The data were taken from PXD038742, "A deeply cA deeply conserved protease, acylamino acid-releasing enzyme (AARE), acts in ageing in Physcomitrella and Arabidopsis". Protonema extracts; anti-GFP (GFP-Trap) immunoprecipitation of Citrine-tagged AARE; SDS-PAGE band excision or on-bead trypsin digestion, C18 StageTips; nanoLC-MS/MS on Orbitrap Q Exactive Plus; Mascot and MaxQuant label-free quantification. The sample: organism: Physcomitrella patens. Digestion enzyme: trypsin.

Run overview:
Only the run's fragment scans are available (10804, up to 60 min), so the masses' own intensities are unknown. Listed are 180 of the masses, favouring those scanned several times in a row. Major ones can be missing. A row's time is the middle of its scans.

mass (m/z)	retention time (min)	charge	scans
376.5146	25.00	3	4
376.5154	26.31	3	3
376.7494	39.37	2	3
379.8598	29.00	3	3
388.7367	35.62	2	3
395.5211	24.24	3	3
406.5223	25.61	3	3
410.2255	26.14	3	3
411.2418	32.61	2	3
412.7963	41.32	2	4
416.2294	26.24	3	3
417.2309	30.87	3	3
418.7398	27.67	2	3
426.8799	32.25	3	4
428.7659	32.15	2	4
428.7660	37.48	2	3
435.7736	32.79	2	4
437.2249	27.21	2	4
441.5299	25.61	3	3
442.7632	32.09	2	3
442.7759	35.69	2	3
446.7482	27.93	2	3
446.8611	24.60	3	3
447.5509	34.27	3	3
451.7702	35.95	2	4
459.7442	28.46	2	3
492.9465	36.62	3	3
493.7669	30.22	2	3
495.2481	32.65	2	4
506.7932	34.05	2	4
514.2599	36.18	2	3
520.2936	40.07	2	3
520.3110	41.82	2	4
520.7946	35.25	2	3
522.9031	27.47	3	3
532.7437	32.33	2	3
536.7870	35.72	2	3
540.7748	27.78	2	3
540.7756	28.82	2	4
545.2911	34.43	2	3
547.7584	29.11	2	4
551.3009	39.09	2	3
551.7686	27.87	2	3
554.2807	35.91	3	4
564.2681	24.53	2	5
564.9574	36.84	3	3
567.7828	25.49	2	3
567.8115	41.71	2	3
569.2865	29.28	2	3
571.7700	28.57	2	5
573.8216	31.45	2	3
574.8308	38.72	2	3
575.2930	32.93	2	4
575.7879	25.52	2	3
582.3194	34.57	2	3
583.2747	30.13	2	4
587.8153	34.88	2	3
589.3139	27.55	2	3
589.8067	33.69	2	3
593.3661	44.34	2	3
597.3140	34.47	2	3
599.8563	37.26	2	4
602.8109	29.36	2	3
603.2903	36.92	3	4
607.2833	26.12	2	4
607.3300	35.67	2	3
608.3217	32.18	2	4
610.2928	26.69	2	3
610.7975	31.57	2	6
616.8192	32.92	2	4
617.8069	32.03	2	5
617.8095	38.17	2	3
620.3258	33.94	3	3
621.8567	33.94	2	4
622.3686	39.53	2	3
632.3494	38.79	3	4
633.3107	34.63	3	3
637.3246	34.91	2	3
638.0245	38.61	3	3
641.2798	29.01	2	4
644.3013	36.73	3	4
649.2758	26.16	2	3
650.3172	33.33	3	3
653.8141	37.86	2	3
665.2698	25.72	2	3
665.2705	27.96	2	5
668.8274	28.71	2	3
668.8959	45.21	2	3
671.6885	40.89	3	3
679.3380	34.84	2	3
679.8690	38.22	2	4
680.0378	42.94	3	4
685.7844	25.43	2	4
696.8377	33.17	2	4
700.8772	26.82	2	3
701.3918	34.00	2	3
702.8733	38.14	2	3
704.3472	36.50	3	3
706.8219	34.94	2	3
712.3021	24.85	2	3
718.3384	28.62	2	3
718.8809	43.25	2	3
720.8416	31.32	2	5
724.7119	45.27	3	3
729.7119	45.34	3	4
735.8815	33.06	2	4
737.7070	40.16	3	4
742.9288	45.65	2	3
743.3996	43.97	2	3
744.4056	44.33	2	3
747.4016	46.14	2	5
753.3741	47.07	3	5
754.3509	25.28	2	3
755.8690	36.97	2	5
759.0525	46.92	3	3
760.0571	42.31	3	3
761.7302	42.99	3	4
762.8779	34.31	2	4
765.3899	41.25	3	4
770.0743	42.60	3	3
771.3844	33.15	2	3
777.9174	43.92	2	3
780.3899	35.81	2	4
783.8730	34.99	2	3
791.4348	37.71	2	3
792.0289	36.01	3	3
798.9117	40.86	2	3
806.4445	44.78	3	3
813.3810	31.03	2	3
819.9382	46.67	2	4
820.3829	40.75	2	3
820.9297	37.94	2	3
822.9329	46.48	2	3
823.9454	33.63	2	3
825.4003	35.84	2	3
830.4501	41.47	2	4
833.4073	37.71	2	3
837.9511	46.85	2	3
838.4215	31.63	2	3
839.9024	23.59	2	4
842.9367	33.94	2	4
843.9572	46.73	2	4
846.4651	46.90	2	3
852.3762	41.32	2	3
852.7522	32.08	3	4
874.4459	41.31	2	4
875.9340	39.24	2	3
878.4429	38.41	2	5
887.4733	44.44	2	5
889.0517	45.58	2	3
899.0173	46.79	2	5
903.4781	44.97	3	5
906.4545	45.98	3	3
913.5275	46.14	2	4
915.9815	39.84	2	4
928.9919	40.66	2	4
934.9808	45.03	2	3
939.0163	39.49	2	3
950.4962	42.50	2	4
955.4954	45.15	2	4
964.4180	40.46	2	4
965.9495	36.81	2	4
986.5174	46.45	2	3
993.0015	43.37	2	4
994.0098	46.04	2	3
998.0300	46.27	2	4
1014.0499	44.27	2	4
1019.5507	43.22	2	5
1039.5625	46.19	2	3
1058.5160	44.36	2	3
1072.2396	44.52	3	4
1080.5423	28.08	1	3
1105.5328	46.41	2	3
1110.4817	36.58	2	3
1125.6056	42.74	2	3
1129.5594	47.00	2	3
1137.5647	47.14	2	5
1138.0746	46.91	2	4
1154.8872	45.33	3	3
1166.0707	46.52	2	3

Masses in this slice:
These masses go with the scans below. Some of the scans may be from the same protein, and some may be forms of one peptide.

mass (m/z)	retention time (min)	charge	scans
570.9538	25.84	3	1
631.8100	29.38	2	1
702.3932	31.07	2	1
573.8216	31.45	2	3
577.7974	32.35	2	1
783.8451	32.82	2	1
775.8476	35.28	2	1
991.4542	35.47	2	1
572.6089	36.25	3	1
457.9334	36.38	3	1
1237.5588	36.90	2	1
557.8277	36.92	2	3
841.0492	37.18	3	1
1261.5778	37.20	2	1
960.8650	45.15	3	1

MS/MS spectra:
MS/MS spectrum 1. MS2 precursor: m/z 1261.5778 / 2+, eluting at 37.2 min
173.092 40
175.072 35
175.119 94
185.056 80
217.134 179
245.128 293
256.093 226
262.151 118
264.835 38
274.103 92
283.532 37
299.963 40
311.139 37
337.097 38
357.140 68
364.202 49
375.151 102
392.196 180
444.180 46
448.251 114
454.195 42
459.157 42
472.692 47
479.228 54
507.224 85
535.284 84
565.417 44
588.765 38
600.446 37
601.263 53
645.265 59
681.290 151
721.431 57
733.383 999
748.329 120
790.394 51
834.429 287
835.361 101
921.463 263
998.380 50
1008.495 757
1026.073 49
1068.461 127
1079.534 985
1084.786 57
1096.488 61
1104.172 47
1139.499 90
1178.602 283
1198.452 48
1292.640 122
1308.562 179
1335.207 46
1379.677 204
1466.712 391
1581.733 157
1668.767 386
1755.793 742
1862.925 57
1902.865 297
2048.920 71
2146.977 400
Plausible peptides:
  DSATPFFSSDSSNVASSTPTSSVSR isolated at M+1, 99%
Protein: Uncharacterized protein (LOC112287751, A0A2K1JZT3, Physcomitrium patens)
Assignments: {"int. AT": 173.09, "a2": 175.07, "y1": 175.12, "b2-H2O": 185.06, "int. PF-CO": 217.13, "int. PF": 245.13, "b3-H2O": 256.09, "y2": 262.15, "b3": 274.10, "b4-H2O": 357.14, "b4": 375.15, "int. PFF": 392.20, "y4": 448.25, "b5-H2O": 454.20, "int. PFFS": 479.23, "y5": 535.28, "b6-H2O": 601.26, "int. PFFSSD": 681.29, "y7": 733.38, "b7-H2O": 748.33, "y8": 834.43, "b8-H2O": 835.36, "y9": 921.46, "y10": 1008.50, "y11": 1079.53, "y12": 1178.60, "y13": 1292.64, "y14": 1379.68, "y15": 1466.71, "y16": 1581.73, "y17": 1668.77, "y18": 1755.79, "y19": 1902.87, "y21": 2146.98}

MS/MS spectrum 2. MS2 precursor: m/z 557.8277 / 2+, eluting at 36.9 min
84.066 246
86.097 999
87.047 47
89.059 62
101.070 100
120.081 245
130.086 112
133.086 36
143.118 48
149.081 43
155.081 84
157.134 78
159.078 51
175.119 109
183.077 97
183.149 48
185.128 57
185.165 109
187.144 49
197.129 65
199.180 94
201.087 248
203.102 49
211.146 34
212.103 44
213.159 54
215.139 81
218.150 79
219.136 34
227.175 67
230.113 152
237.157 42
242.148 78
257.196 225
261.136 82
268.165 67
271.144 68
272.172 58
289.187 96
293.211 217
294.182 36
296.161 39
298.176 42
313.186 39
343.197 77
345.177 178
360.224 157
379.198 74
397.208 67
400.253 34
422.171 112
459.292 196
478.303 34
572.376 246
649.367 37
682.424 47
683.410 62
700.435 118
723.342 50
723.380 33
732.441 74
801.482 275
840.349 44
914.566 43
Plausible peptides:
  EAITQIVAAAK, 99%
Protein: a variant or close relative of Ribosomal protein (LOC112276991, A9RN42, Physcomitrium patens)
Assignments: {"imm. L/I": 86.10, "imm. Q": 101.07, "y1-NH3": 130.09, "int. AI-CO": 157.13, "b2-H2O": 183.08, "int. AI": 185.13, "int. IV-CO": 185.17, "int. IT-CO": 187.14, "int. IT-H2O": 197.13, "b2": 201.09, "int. TQ-H2O": 212.10, "int. IV": 213.16, "int. IT": 215.14, "y2": 218.15, "int. TQ": 230.11, "int. QI": 242.15, "y3": 289.19, "b3-H2O": 296.16, "int. VAAA": 313.19, "y4-NH3": 343.20, "y4": 360.22, "b4-H2O": 397.21, "y5": 459.29, "y6": 572.38, "y7-NH3": 683.41, "y7": 700.44, "y8": 801.48, "y9": 914.57}

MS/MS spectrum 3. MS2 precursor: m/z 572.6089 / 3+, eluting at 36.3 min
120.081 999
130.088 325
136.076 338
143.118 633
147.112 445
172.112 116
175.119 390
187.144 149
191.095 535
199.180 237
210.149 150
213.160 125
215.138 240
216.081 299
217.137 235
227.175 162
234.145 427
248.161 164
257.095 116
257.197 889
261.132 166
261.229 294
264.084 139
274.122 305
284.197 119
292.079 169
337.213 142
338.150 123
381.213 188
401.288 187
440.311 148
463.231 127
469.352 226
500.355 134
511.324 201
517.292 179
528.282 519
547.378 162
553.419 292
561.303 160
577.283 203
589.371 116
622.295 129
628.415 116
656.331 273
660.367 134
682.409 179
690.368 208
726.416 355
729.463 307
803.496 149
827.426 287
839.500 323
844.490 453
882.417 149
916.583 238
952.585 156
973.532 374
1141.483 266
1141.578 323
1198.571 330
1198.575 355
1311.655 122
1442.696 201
Plausible peptides:
  IC(+57.02)MLGDAQHIEEATK, 99%
Protein: a variant or close relative of Ribosomal protein (LOC112276991, A9RN42, Physcomitrium patens)
Assignments: {"y1-NH3": 130.09, "y1": 147.11, "y2": 248.16, "b2": 274.12, "y5": 577.28, "y12 2+": 656.33, "y6": 690.37, "y7": 827.43, "y11": 1198.57, "y12": 1311.66, "y13": 1442.70}

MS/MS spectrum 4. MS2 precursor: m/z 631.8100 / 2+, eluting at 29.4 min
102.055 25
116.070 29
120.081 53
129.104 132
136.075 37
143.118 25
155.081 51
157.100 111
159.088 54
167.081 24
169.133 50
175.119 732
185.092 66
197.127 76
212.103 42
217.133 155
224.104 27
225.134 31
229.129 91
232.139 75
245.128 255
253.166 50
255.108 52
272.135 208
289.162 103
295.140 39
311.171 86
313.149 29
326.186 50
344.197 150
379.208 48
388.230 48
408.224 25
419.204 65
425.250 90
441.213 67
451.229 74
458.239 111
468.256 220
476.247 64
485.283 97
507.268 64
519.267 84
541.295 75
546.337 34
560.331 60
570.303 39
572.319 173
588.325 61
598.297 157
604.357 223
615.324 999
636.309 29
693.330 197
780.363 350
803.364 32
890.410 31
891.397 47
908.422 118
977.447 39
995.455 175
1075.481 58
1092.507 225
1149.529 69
Plausible peptides:
  LGPSQSGEQFGR, 99%
Protein: Uncharacterized protein (LOC112287751, A0A2K1JZT3, Physcomitrium patens)
Assignments: {"imm. E": 102.06, "imm. F": 120.08, "a2": 143.12, "y1": 175.12, "y2": 232.14, "int. PSQ-H2O": 295.14, "int. PSQ": 313.15, "y3": 379.21, "y4": 507.27, "y5": 636.31, "y6": 693.33, "y7": 780.36, "y8-H2O": 890.41, "y8-NH3": 891.40, "y8": 908.42, "y9-H2O": 977.45, "y9": 995.46, "y10-NH3": 1075.48, "y10": 1092.51, "y11": 1149.53}

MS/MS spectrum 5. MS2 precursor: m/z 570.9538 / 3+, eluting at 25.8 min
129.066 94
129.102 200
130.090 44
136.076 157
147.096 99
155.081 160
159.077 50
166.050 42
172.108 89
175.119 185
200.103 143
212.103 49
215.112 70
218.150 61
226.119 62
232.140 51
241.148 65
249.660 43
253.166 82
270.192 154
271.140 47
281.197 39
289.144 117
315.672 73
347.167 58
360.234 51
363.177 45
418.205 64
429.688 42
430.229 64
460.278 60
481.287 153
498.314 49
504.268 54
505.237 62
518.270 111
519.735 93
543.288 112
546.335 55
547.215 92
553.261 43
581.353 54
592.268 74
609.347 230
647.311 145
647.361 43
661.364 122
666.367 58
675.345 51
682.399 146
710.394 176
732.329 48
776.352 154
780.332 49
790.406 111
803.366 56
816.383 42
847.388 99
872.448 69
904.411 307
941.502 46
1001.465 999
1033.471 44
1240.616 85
Plausible peptides:
  RLPNQTPGAEEQQSR, 99%
Protein: Uncharacterized protein (LOC112278411, A9S7P3, Physcomitrium patens)
Assignments: {"int. GA": 129.07, "int. PG": 155.08, "y1": 175.12, "int. PN": 212.10, "int. PGA": 226.12, "b4-H2O 2+": 232.14, "b4 2+": 241.15, "b2-NH3": 253.17, "b2": 270.19, "b4": 481.29, "y4": 518.27, "a5": 581.35, "b5": 609.35, "y5": 647.31, "a6": 682.40, "b6": 710.39, "y6": 776.35, "y7": 847.39, "y8": 904.41, "y9": 1001.47}

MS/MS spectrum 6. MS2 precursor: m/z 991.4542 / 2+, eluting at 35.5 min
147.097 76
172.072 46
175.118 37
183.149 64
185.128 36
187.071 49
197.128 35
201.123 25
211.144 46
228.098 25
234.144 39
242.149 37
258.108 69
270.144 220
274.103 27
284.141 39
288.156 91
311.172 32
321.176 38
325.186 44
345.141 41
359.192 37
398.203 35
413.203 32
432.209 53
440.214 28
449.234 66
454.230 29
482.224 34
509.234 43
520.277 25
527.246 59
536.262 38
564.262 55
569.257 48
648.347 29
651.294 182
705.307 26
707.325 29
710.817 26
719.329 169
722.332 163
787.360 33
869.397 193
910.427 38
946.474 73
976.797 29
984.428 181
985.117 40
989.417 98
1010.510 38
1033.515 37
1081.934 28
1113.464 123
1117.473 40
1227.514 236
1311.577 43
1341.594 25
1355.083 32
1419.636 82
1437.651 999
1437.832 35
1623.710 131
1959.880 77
Plausible peptides:
  SSLAGEPLNEDFASDQSSK, 99%
Protein: Uncharacterized protein (LOC112287751, A0A2K1JZT3, Physcomitrium patens)
Assignments: {"int. PL-CO": 183.15, "int. LA": 185.13, "int. GE": 187.07, "int. SL": 201.12, "int. PL": 211.14, "y2": 234.14, "int. LAG": 242.15, "int. AGE": 258.11, "b3-H2O": 270.14, "int. ASD": 274.10, "b3": 288.16, "y3": 321.18, "int. PLN": 325.19, "b4": 359.19, "b5-H2O": 398.20, "y4-NH3": 432.21, "y4": 449.23, "int. EPLN": 454.23, "b6-H2O": 527.25, "y5": 564.26, "int. PLNED": 569.26, "y6": 651.29, "y7-NH3": 705.31, "y13-NH3 2+": 710.82, "y13 2+": 719.33, "y7": 722.33, "y8": 869.40, "y9": 984.43, "y10": 1113.46, "y11": 1227.51, "y13-H2O": 1419.64, "y13": 1437.65, "y15": 1623.71}

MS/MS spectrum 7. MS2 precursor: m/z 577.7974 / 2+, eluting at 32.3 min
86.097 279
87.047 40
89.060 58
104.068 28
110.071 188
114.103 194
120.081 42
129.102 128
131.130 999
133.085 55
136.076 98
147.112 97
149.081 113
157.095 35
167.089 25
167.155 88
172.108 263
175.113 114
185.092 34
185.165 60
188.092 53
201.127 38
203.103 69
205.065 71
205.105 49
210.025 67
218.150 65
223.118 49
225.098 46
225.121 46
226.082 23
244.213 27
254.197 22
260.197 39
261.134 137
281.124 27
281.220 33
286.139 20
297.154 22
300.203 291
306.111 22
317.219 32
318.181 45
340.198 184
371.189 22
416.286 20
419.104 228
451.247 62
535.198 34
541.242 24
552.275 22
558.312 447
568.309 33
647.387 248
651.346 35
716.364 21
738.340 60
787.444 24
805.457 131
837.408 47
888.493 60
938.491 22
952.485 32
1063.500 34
Plausible peptides:
  TTM(+15.99)GTPVRIY, 90%
Protein: Ribosomal protein (LOC112276991, A9RN42, Physcomitrium patens)
Assignments: {"imm. L/I": 86.10, "imm. Y": 136.08, "b2-H2O": 185.09, "b2": 203.10, "b3-CH4SO": 286.14, "y5": 647.39, "y7-H2O": 787.44, "y7": 805.46, "y8-CH4SO": 888.49, "y8": 952.49}

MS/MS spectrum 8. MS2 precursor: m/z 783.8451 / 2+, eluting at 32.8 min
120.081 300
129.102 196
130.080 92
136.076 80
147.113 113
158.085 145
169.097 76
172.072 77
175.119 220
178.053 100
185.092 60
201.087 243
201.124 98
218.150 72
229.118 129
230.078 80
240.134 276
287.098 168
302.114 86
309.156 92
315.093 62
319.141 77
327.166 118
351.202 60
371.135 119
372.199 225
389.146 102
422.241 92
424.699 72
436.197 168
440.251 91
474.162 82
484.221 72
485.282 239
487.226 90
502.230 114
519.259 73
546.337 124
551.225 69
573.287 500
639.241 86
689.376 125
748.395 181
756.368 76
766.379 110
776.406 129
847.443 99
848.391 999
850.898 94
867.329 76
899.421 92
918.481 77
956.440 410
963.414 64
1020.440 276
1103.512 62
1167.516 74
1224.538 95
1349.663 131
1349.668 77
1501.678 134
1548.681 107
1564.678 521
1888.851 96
Plausible peptides:
  IDNGFGDPSIDGGM(+15.99)R, 99%
Protein: Coatomer subunit delta (LOC112277023, A9RMY5, Physcomitrium patens)
Assignments: {"imm. F": 120.08, "y1": 175.12, "a2": 201.12, "b2": 229.12, "int. DGG": 230.08, "int. DNG": 287.10, "int. NGF": 319.14, "y4-CH4SO": 372.20, "y8 2+": 424.70, "y4": 436.20, "y5-CH4SO": 487.23, "y5": 551.23, "y8": 848.39, "y9-CH4SO": 899.42, "y10-CH4SO": 956.44, "y9": 963.41, "y10": 1020.44, "y11-CH4SO": 1103.51, "y11": 1167.52, "y12": 1224.54}

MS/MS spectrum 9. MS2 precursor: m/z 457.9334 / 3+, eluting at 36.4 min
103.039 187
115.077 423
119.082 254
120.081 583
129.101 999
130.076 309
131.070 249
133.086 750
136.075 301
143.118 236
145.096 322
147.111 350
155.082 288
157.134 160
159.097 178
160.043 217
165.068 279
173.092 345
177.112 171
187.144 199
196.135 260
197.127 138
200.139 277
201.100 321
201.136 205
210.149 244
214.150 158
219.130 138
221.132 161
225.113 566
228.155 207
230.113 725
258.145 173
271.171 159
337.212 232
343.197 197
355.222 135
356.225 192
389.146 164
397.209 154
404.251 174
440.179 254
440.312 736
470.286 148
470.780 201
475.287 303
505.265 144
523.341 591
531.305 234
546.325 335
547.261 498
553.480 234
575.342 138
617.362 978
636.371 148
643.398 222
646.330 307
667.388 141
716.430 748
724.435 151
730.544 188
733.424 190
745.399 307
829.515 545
Relative to scan 2, this peptide measures about 257.14 Da heavier. Moved by the same mass: scan 2's y2 to 475.29 (y4 here), y3 to 546.33 (y5 here), y4 to 617.36 (y6 here), y5 to 716.43 (y7 here), y6 to 829.52 (y8 here).
Plausible peptides:
  EAITQIVAAAKEK, 99%
Protein: a variant or close relative of Ribosomal protein (LOC112276991, A9RN42, Physcomitrium patens)
Assignments: {"y1-H2O": 129.10, "y1": 147.11, "a2": 173.09, "y2-H2O": 258.15, "int. ITQ": 343.20, "b4-H2O": 397.21, "y3": 404.25, "y9-H2O 2+": 470.29, "y9-NH3 2+": 470.78, "y4": 475.29, "y5": 546.33, "y6": 617.36, "y7": 716.43, "y8": 829.52}

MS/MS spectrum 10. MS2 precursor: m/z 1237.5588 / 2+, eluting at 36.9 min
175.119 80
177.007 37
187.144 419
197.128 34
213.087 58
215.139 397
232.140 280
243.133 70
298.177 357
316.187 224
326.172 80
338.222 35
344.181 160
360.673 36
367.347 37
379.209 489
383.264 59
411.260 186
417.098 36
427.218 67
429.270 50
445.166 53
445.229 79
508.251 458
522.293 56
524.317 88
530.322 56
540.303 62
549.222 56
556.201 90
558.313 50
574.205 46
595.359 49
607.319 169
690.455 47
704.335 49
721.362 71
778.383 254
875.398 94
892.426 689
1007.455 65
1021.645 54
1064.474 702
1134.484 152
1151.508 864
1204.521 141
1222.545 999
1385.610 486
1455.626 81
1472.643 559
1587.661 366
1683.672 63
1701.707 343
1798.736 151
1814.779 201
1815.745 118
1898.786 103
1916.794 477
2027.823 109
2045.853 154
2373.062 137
Plausible peptides:
  TLTLETNNDSYASGDNGNVEFGR, 99%
Protein: Alkaline/neutral invertase (LOC112280000, A0A2K1KW15, Physcomitrium patens)
Assignments: {"y1": 175.12, "a2": 187.14, "b2-H2O": 197.13, "b2": 215.14, "y2": 232.14, "int. LE": 243.13, "b3-H2O": 298.18, "b3": 316.19, "int. TLE-H2O": 326.17, "int. TLE": 344.18, "y3": 379.21, "b4-H2O": 411.26, "b4": 429.27, "int. TNND": 445.17, "int. TLET": 445.23, "y4": 508.25, "a5": 530.32, "b5-H2O": 540.30, "b5": 558.31, "y5": 607.32, "y6-NH3": 704.34, "y6": 721.36, "y7": 778.38, "y8-NH3": 875.40, "y8": 892.43, "y9": 1007.46, "y10": 1064.47, "y11-NH3": 1134.48, "y11": 1151.51, "y12": 1222.55, "y13": 1385.61, "y14": 1472.64, "y15": 1587.66, "y16": 1701.71, "y17-NH3": 1798.74, "y17": 1815.75, "y18-H2O": 1898.79, "y18": 1916.79, "y19-H2O": 2027.82, "y19": 2045.85, "y22": 2373.06}

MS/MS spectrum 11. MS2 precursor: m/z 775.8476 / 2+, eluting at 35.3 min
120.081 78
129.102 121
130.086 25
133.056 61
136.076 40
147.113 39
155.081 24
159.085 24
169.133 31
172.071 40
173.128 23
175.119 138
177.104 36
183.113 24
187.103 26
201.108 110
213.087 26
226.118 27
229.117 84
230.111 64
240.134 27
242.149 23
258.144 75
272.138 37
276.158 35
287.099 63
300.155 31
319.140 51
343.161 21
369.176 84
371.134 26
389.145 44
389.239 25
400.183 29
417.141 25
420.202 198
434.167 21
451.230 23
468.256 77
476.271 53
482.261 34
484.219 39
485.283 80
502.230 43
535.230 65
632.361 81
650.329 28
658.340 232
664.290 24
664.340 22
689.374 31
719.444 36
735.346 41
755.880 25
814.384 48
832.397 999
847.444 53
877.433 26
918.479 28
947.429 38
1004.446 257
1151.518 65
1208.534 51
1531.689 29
Relative to scan 8, the neutral mass is about 15.99 Da lighter. Recurring here: that scan's b2 and y1. Shifted by that mass: scan 8's y4 to 420.20, y5 to 535.23, y8 to 832.40, y9 to 947.43, y10 to 1004.45.
Plausible peptides:
  IDNGFGDPSIDGGMR, 99%
Protein: Coatomer subunit delta (LOC112277023, A9RMY5, Physcomitrium patens)
Assignments: {"imm. F": 120.08, "int. NG": 172.07, "y1": 175.12, "int. DP": 213.09, "b2": 229.12, "int. DNG": 287.10, "int. NGF": 319.14, "b3": 343.16, "b4": 400.18, "y4": 420.20, "int. DNGF": 434.17, "y5": 535.23, "y7": 735.35, "y8-H2O": 814.38, "y8": 832.40, "y9": 947.43, "y10": 1004.45, "y11": 1151.52, "y12": 1208.53}

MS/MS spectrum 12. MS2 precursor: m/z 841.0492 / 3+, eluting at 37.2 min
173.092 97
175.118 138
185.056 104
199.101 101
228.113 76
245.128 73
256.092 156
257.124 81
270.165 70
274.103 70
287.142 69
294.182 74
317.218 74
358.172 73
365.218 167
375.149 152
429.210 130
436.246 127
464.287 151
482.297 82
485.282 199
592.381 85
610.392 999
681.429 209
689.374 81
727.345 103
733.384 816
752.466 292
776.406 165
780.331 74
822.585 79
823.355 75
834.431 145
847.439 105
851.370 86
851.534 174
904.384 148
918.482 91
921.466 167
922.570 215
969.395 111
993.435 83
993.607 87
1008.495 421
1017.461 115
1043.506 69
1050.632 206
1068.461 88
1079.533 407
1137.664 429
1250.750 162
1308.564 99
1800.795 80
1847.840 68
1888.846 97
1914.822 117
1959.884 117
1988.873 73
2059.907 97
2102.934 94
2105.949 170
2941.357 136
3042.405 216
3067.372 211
Plausible peptides:
  DSATPFFSSDSSNVASSTPTSSVSR, 90%
Protein: Uncharacterized protein (LOC112287751, A0A2K1JZT3, Physcomitrium patens)
Assignments: {"y1": 175.12, "b2-H2O": 185.06, "y2-NH3": 245.13, "b3-H2O": 256.09, "b3": 274.10, "b4": 375.15, "y7": 733.38, "y8": 834.43, "y9": 921.47, "y10": 1008.50, "y11": 1079.53}
Probable co-eluting peptide: TAANALSGAAVAAPPVAVK/2 at m/z 839.98, with b2 173.09, y3 317.22, b4 358.17, b5 429.21, y6 610.39, y7 681.43, y8 752.47, y9 851.53, y10 922.57, y11 993.61, y12 1050.63, y13 1137.66, y14 1250.75

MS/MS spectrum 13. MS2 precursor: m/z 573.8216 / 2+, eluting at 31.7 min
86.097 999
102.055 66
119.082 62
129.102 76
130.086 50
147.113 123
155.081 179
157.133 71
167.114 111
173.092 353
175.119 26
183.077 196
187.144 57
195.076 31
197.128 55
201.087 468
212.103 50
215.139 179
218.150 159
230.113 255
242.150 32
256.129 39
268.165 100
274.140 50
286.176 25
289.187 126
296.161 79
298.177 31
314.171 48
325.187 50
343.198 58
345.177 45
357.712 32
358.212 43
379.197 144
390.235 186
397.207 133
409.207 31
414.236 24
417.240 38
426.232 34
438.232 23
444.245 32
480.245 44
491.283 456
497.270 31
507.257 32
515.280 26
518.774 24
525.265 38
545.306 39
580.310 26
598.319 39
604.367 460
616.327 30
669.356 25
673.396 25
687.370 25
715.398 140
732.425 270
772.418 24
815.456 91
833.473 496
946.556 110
Plausible peptides:
  EAITQITTAAK, 99%
Protein: Ribosomal protein (LOC112276991, A9RN42, Physcomitrium patens)
Assignments: {"imm. L/I": 86.10, "a1": 102.06, "y1-H2O": 129.10, "y1-NH3": 130.09, "y1": 147.11, "a2": 173.09, "b2-H2O": 183.08, "int. IT-CO": 187.14, "int. IT-H2O": 197.13, "b2": 201.09, "int. TQ-H2O": 212.10, "int. IT": 215.14, "y2": 218.15, "int. TQ": 230.11, "int. QI": 242.15, "int. TTA-H2O": 256.13, "int. TTA": 274.14, "a3": 286.18, "y3": 289.19, "b3-H2O": 296.16, "b3": 314.17, "int. ITQ-H2O": 325.19, "int. ITQ": 343.20, "int. TTAA": 345.18, "y7-H2O 2+": 357.71, "y4": 390.24, "b4-H2O": 397.21, "int. AITQ": 414.24, "y8 2+": 417.24, "int. TQIT": 444.25, "y5": 491.28, "b5-H2O": 525.27, "y6": 604.37, "y7-NH3": 715.40, "y7": 732.43, "y8-H2O": 815.46, "y8": 833.47, "y9": 946.56}

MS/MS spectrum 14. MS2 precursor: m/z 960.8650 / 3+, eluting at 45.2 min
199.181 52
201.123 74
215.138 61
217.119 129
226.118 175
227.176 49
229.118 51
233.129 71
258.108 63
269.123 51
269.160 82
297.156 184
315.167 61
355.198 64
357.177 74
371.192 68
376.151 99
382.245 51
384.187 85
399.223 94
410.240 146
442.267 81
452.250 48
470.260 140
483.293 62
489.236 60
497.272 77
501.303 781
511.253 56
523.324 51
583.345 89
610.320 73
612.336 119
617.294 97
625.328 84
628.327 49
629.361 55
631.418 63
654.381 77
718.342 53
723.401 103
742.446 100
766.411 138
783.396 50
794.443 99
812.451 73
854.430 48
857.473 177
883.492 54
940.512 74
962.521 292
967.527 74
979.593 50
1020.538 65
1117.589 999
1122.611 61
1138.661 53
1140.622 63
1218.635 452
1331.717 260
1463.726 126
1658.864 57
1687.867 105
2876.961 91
Plausible peptides:
  LAADVLASAAGLSPGAAILTPYDLQPGTVK, 99%
Protein: Uncharacterized protein (LOC112287751, A0A2K1JZT3, Physcomitrium patens)
Assignments: {"int. IL-CO": 199.18, "int. LS": 201.12, "int. LT": 215.14, "int. QP": 226.12, "int. IL": 227.18, "int. DL": 229.12, "int. AAD": 258.11, "int. PGAA": 297.16, "int. GLSP": 355.20, "int. DLQ": 357.18, "b4": 371.19, "int. PYD": 376.15, "int. QPGT": 384.19, "int. ADVL": 399.22, "int. PGAAI": 410.24, "a5": 442.27, "b5-H2O": 452.25, "b5": 470.26, "y5-H2O": 483.29, "int. PYDL": 489.24, "y5": 501.30, "int. PGAAIL": 523.32, "b6": 583.35, "y6-NH3": 612.34, "int. PYDLQ": 617.29, "y6": 629.36, "b7": 654.38, "b8-H2O": 723.40, "y7": 742.45, "b9-H2O": 794.44, "b9": 812.45, "y8": 857.47, "b10": 883.49, "b11": 940.51, "y19-NH3 2+": 962.52, "y9": 1020.54, "y10": 1117.59, "b13-H2O": 1122.61, "b13": 1140.62, "y11": 1218.64, "y12": 1331.72}

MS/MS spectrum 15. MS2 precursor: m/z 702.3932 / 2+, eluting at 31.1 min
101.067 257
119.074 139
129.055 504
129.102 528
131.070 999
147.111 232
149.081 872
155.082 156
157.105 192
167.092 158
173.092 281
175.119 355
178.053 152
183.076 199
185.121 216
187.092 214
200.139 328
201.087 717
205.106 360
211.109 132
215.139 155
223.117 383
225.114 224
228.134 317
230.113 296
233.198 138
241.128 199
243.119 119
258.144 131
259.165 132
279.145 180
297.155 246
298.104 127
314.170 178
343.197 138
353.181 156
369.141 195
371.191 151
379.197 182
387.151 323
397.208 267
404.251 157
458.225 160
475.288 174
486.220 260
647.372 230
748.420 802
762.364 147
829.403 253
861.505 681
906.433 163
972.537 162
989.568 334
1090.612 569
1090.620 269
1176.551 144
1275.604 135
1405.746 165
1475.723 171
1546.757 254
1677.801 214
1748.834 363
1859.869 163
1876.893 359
Relative to scan 13, the neutral mass is about 257.14 Da heavier. The peaks in common include scan 13's b2, b3 and y1. Shifted by that mass: that scan's y2 to 475.29 (y4 here), y4 to 647.37 (y6 here), y5 to 748.42 (y7 here), y6 to 861.51 (y8 here), y7 to 989.57 (y9 here).
Plausible peptides:
  EAITQITTAAKEK, 99%
Protein: Ribosomal protein (LOC112276991, A9RN42, Physcomitrium patens)
Assignments: {"y1-H2O": 129.10, "y1": 147.11, "a2": 173.09, "b2-H2O": 183.08, "b2": 201.09, "y2-H2O": 258.14, "b3": 314.17, "int. ITQ": 343.20, "b4-H2O": 397.21, "y3": 404.25, "y4": 475.29, "y6": 647.37, "y7": 748.42, "y8": 861.51, "y9-NH3": 972.54, "y9": 989.57, "y10": 1090.61}

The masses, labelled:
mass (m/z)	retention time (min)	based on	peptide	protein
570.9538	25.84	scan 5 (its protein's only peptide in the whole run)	RLPNQTPGAEEQQSR	Uncharacterized protein (A9S7P3) (rests on one peptide)
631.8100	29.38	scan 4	LGPSQSGEQFGR	Uncharacterized protein (A0A2K1JZT3)
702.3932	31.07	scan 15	EAITQITTAAKEK	Ribosomal protein (A9RN42)
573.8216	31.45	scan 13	EAITQITTAAK	Ribosomal protein (A9RN42)
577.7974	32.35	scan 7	TTM(+15.99)GTPVRIY	Ribosomal protein (A9RN42)
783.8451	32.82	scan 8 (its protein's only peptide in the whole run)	IDNGFGDPSIDGGM(+15.99)R	Coatomer subunit delta (A9RMY5) (rests on one peptide)
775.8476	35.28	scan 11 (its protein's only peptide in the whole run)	IDNGFGDPSIDGGMR	Coatomer subunit delta (A9RMY5) (rests on one peptide)
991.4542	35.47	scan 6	SSLAGEPLNEDFASDQSSK	Uncharacterized protein (A0A2K1JZT3)
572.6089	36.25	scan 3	IC(+57.02)MLGDAQHIEEATK	a variant or close relative of Ribosomal protein (A9RN42)
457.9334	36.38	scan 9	EAITQIVAAAKEK	a variant or close relative of Ribosomal protein (A9RN42)
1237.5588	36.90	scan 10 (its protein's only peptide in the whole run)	TLTLETNNDSYASGDNGNVEFGR	Alkaline/neutral invertase (A0A2K1KW15) (rests on one peptide)
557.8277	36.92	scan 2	EAITQIVAAAK	a variant or close relative of Ribosomal protein (A9RN42)
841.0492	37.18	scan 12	DSATPFFSSDSSNVASSTPTSSVSR	Uncharacterized protein (A0A2K1JZT3)
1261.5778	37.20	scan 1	DSATPFFSSDSSNVASSTPTSSVSR isolated at M+1	Uncharacterized protein (A0A2K1JZT3)
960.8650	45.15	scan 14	LAADVLASAAGLSPGAAILTPYDLQPGTVK	Uncharacterized protein (A0A2K1JZT3)

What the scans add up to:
- Scans 1, 4, 6, 12 and 14: 4 peptides of Uncharacterized protein (LOC112287751, A0A2K1JZT3, Physcomitrium patens). These scans cover residues 228-246, 259-288, 324-348 and 503-514 of its 618 residues.
- Scans 2, 3, 7, 9, 13 and 15: 6 peptides of Ribosomal protein (LOC112276991, A9RN42, Physcomitrium patens) or of its close relatives.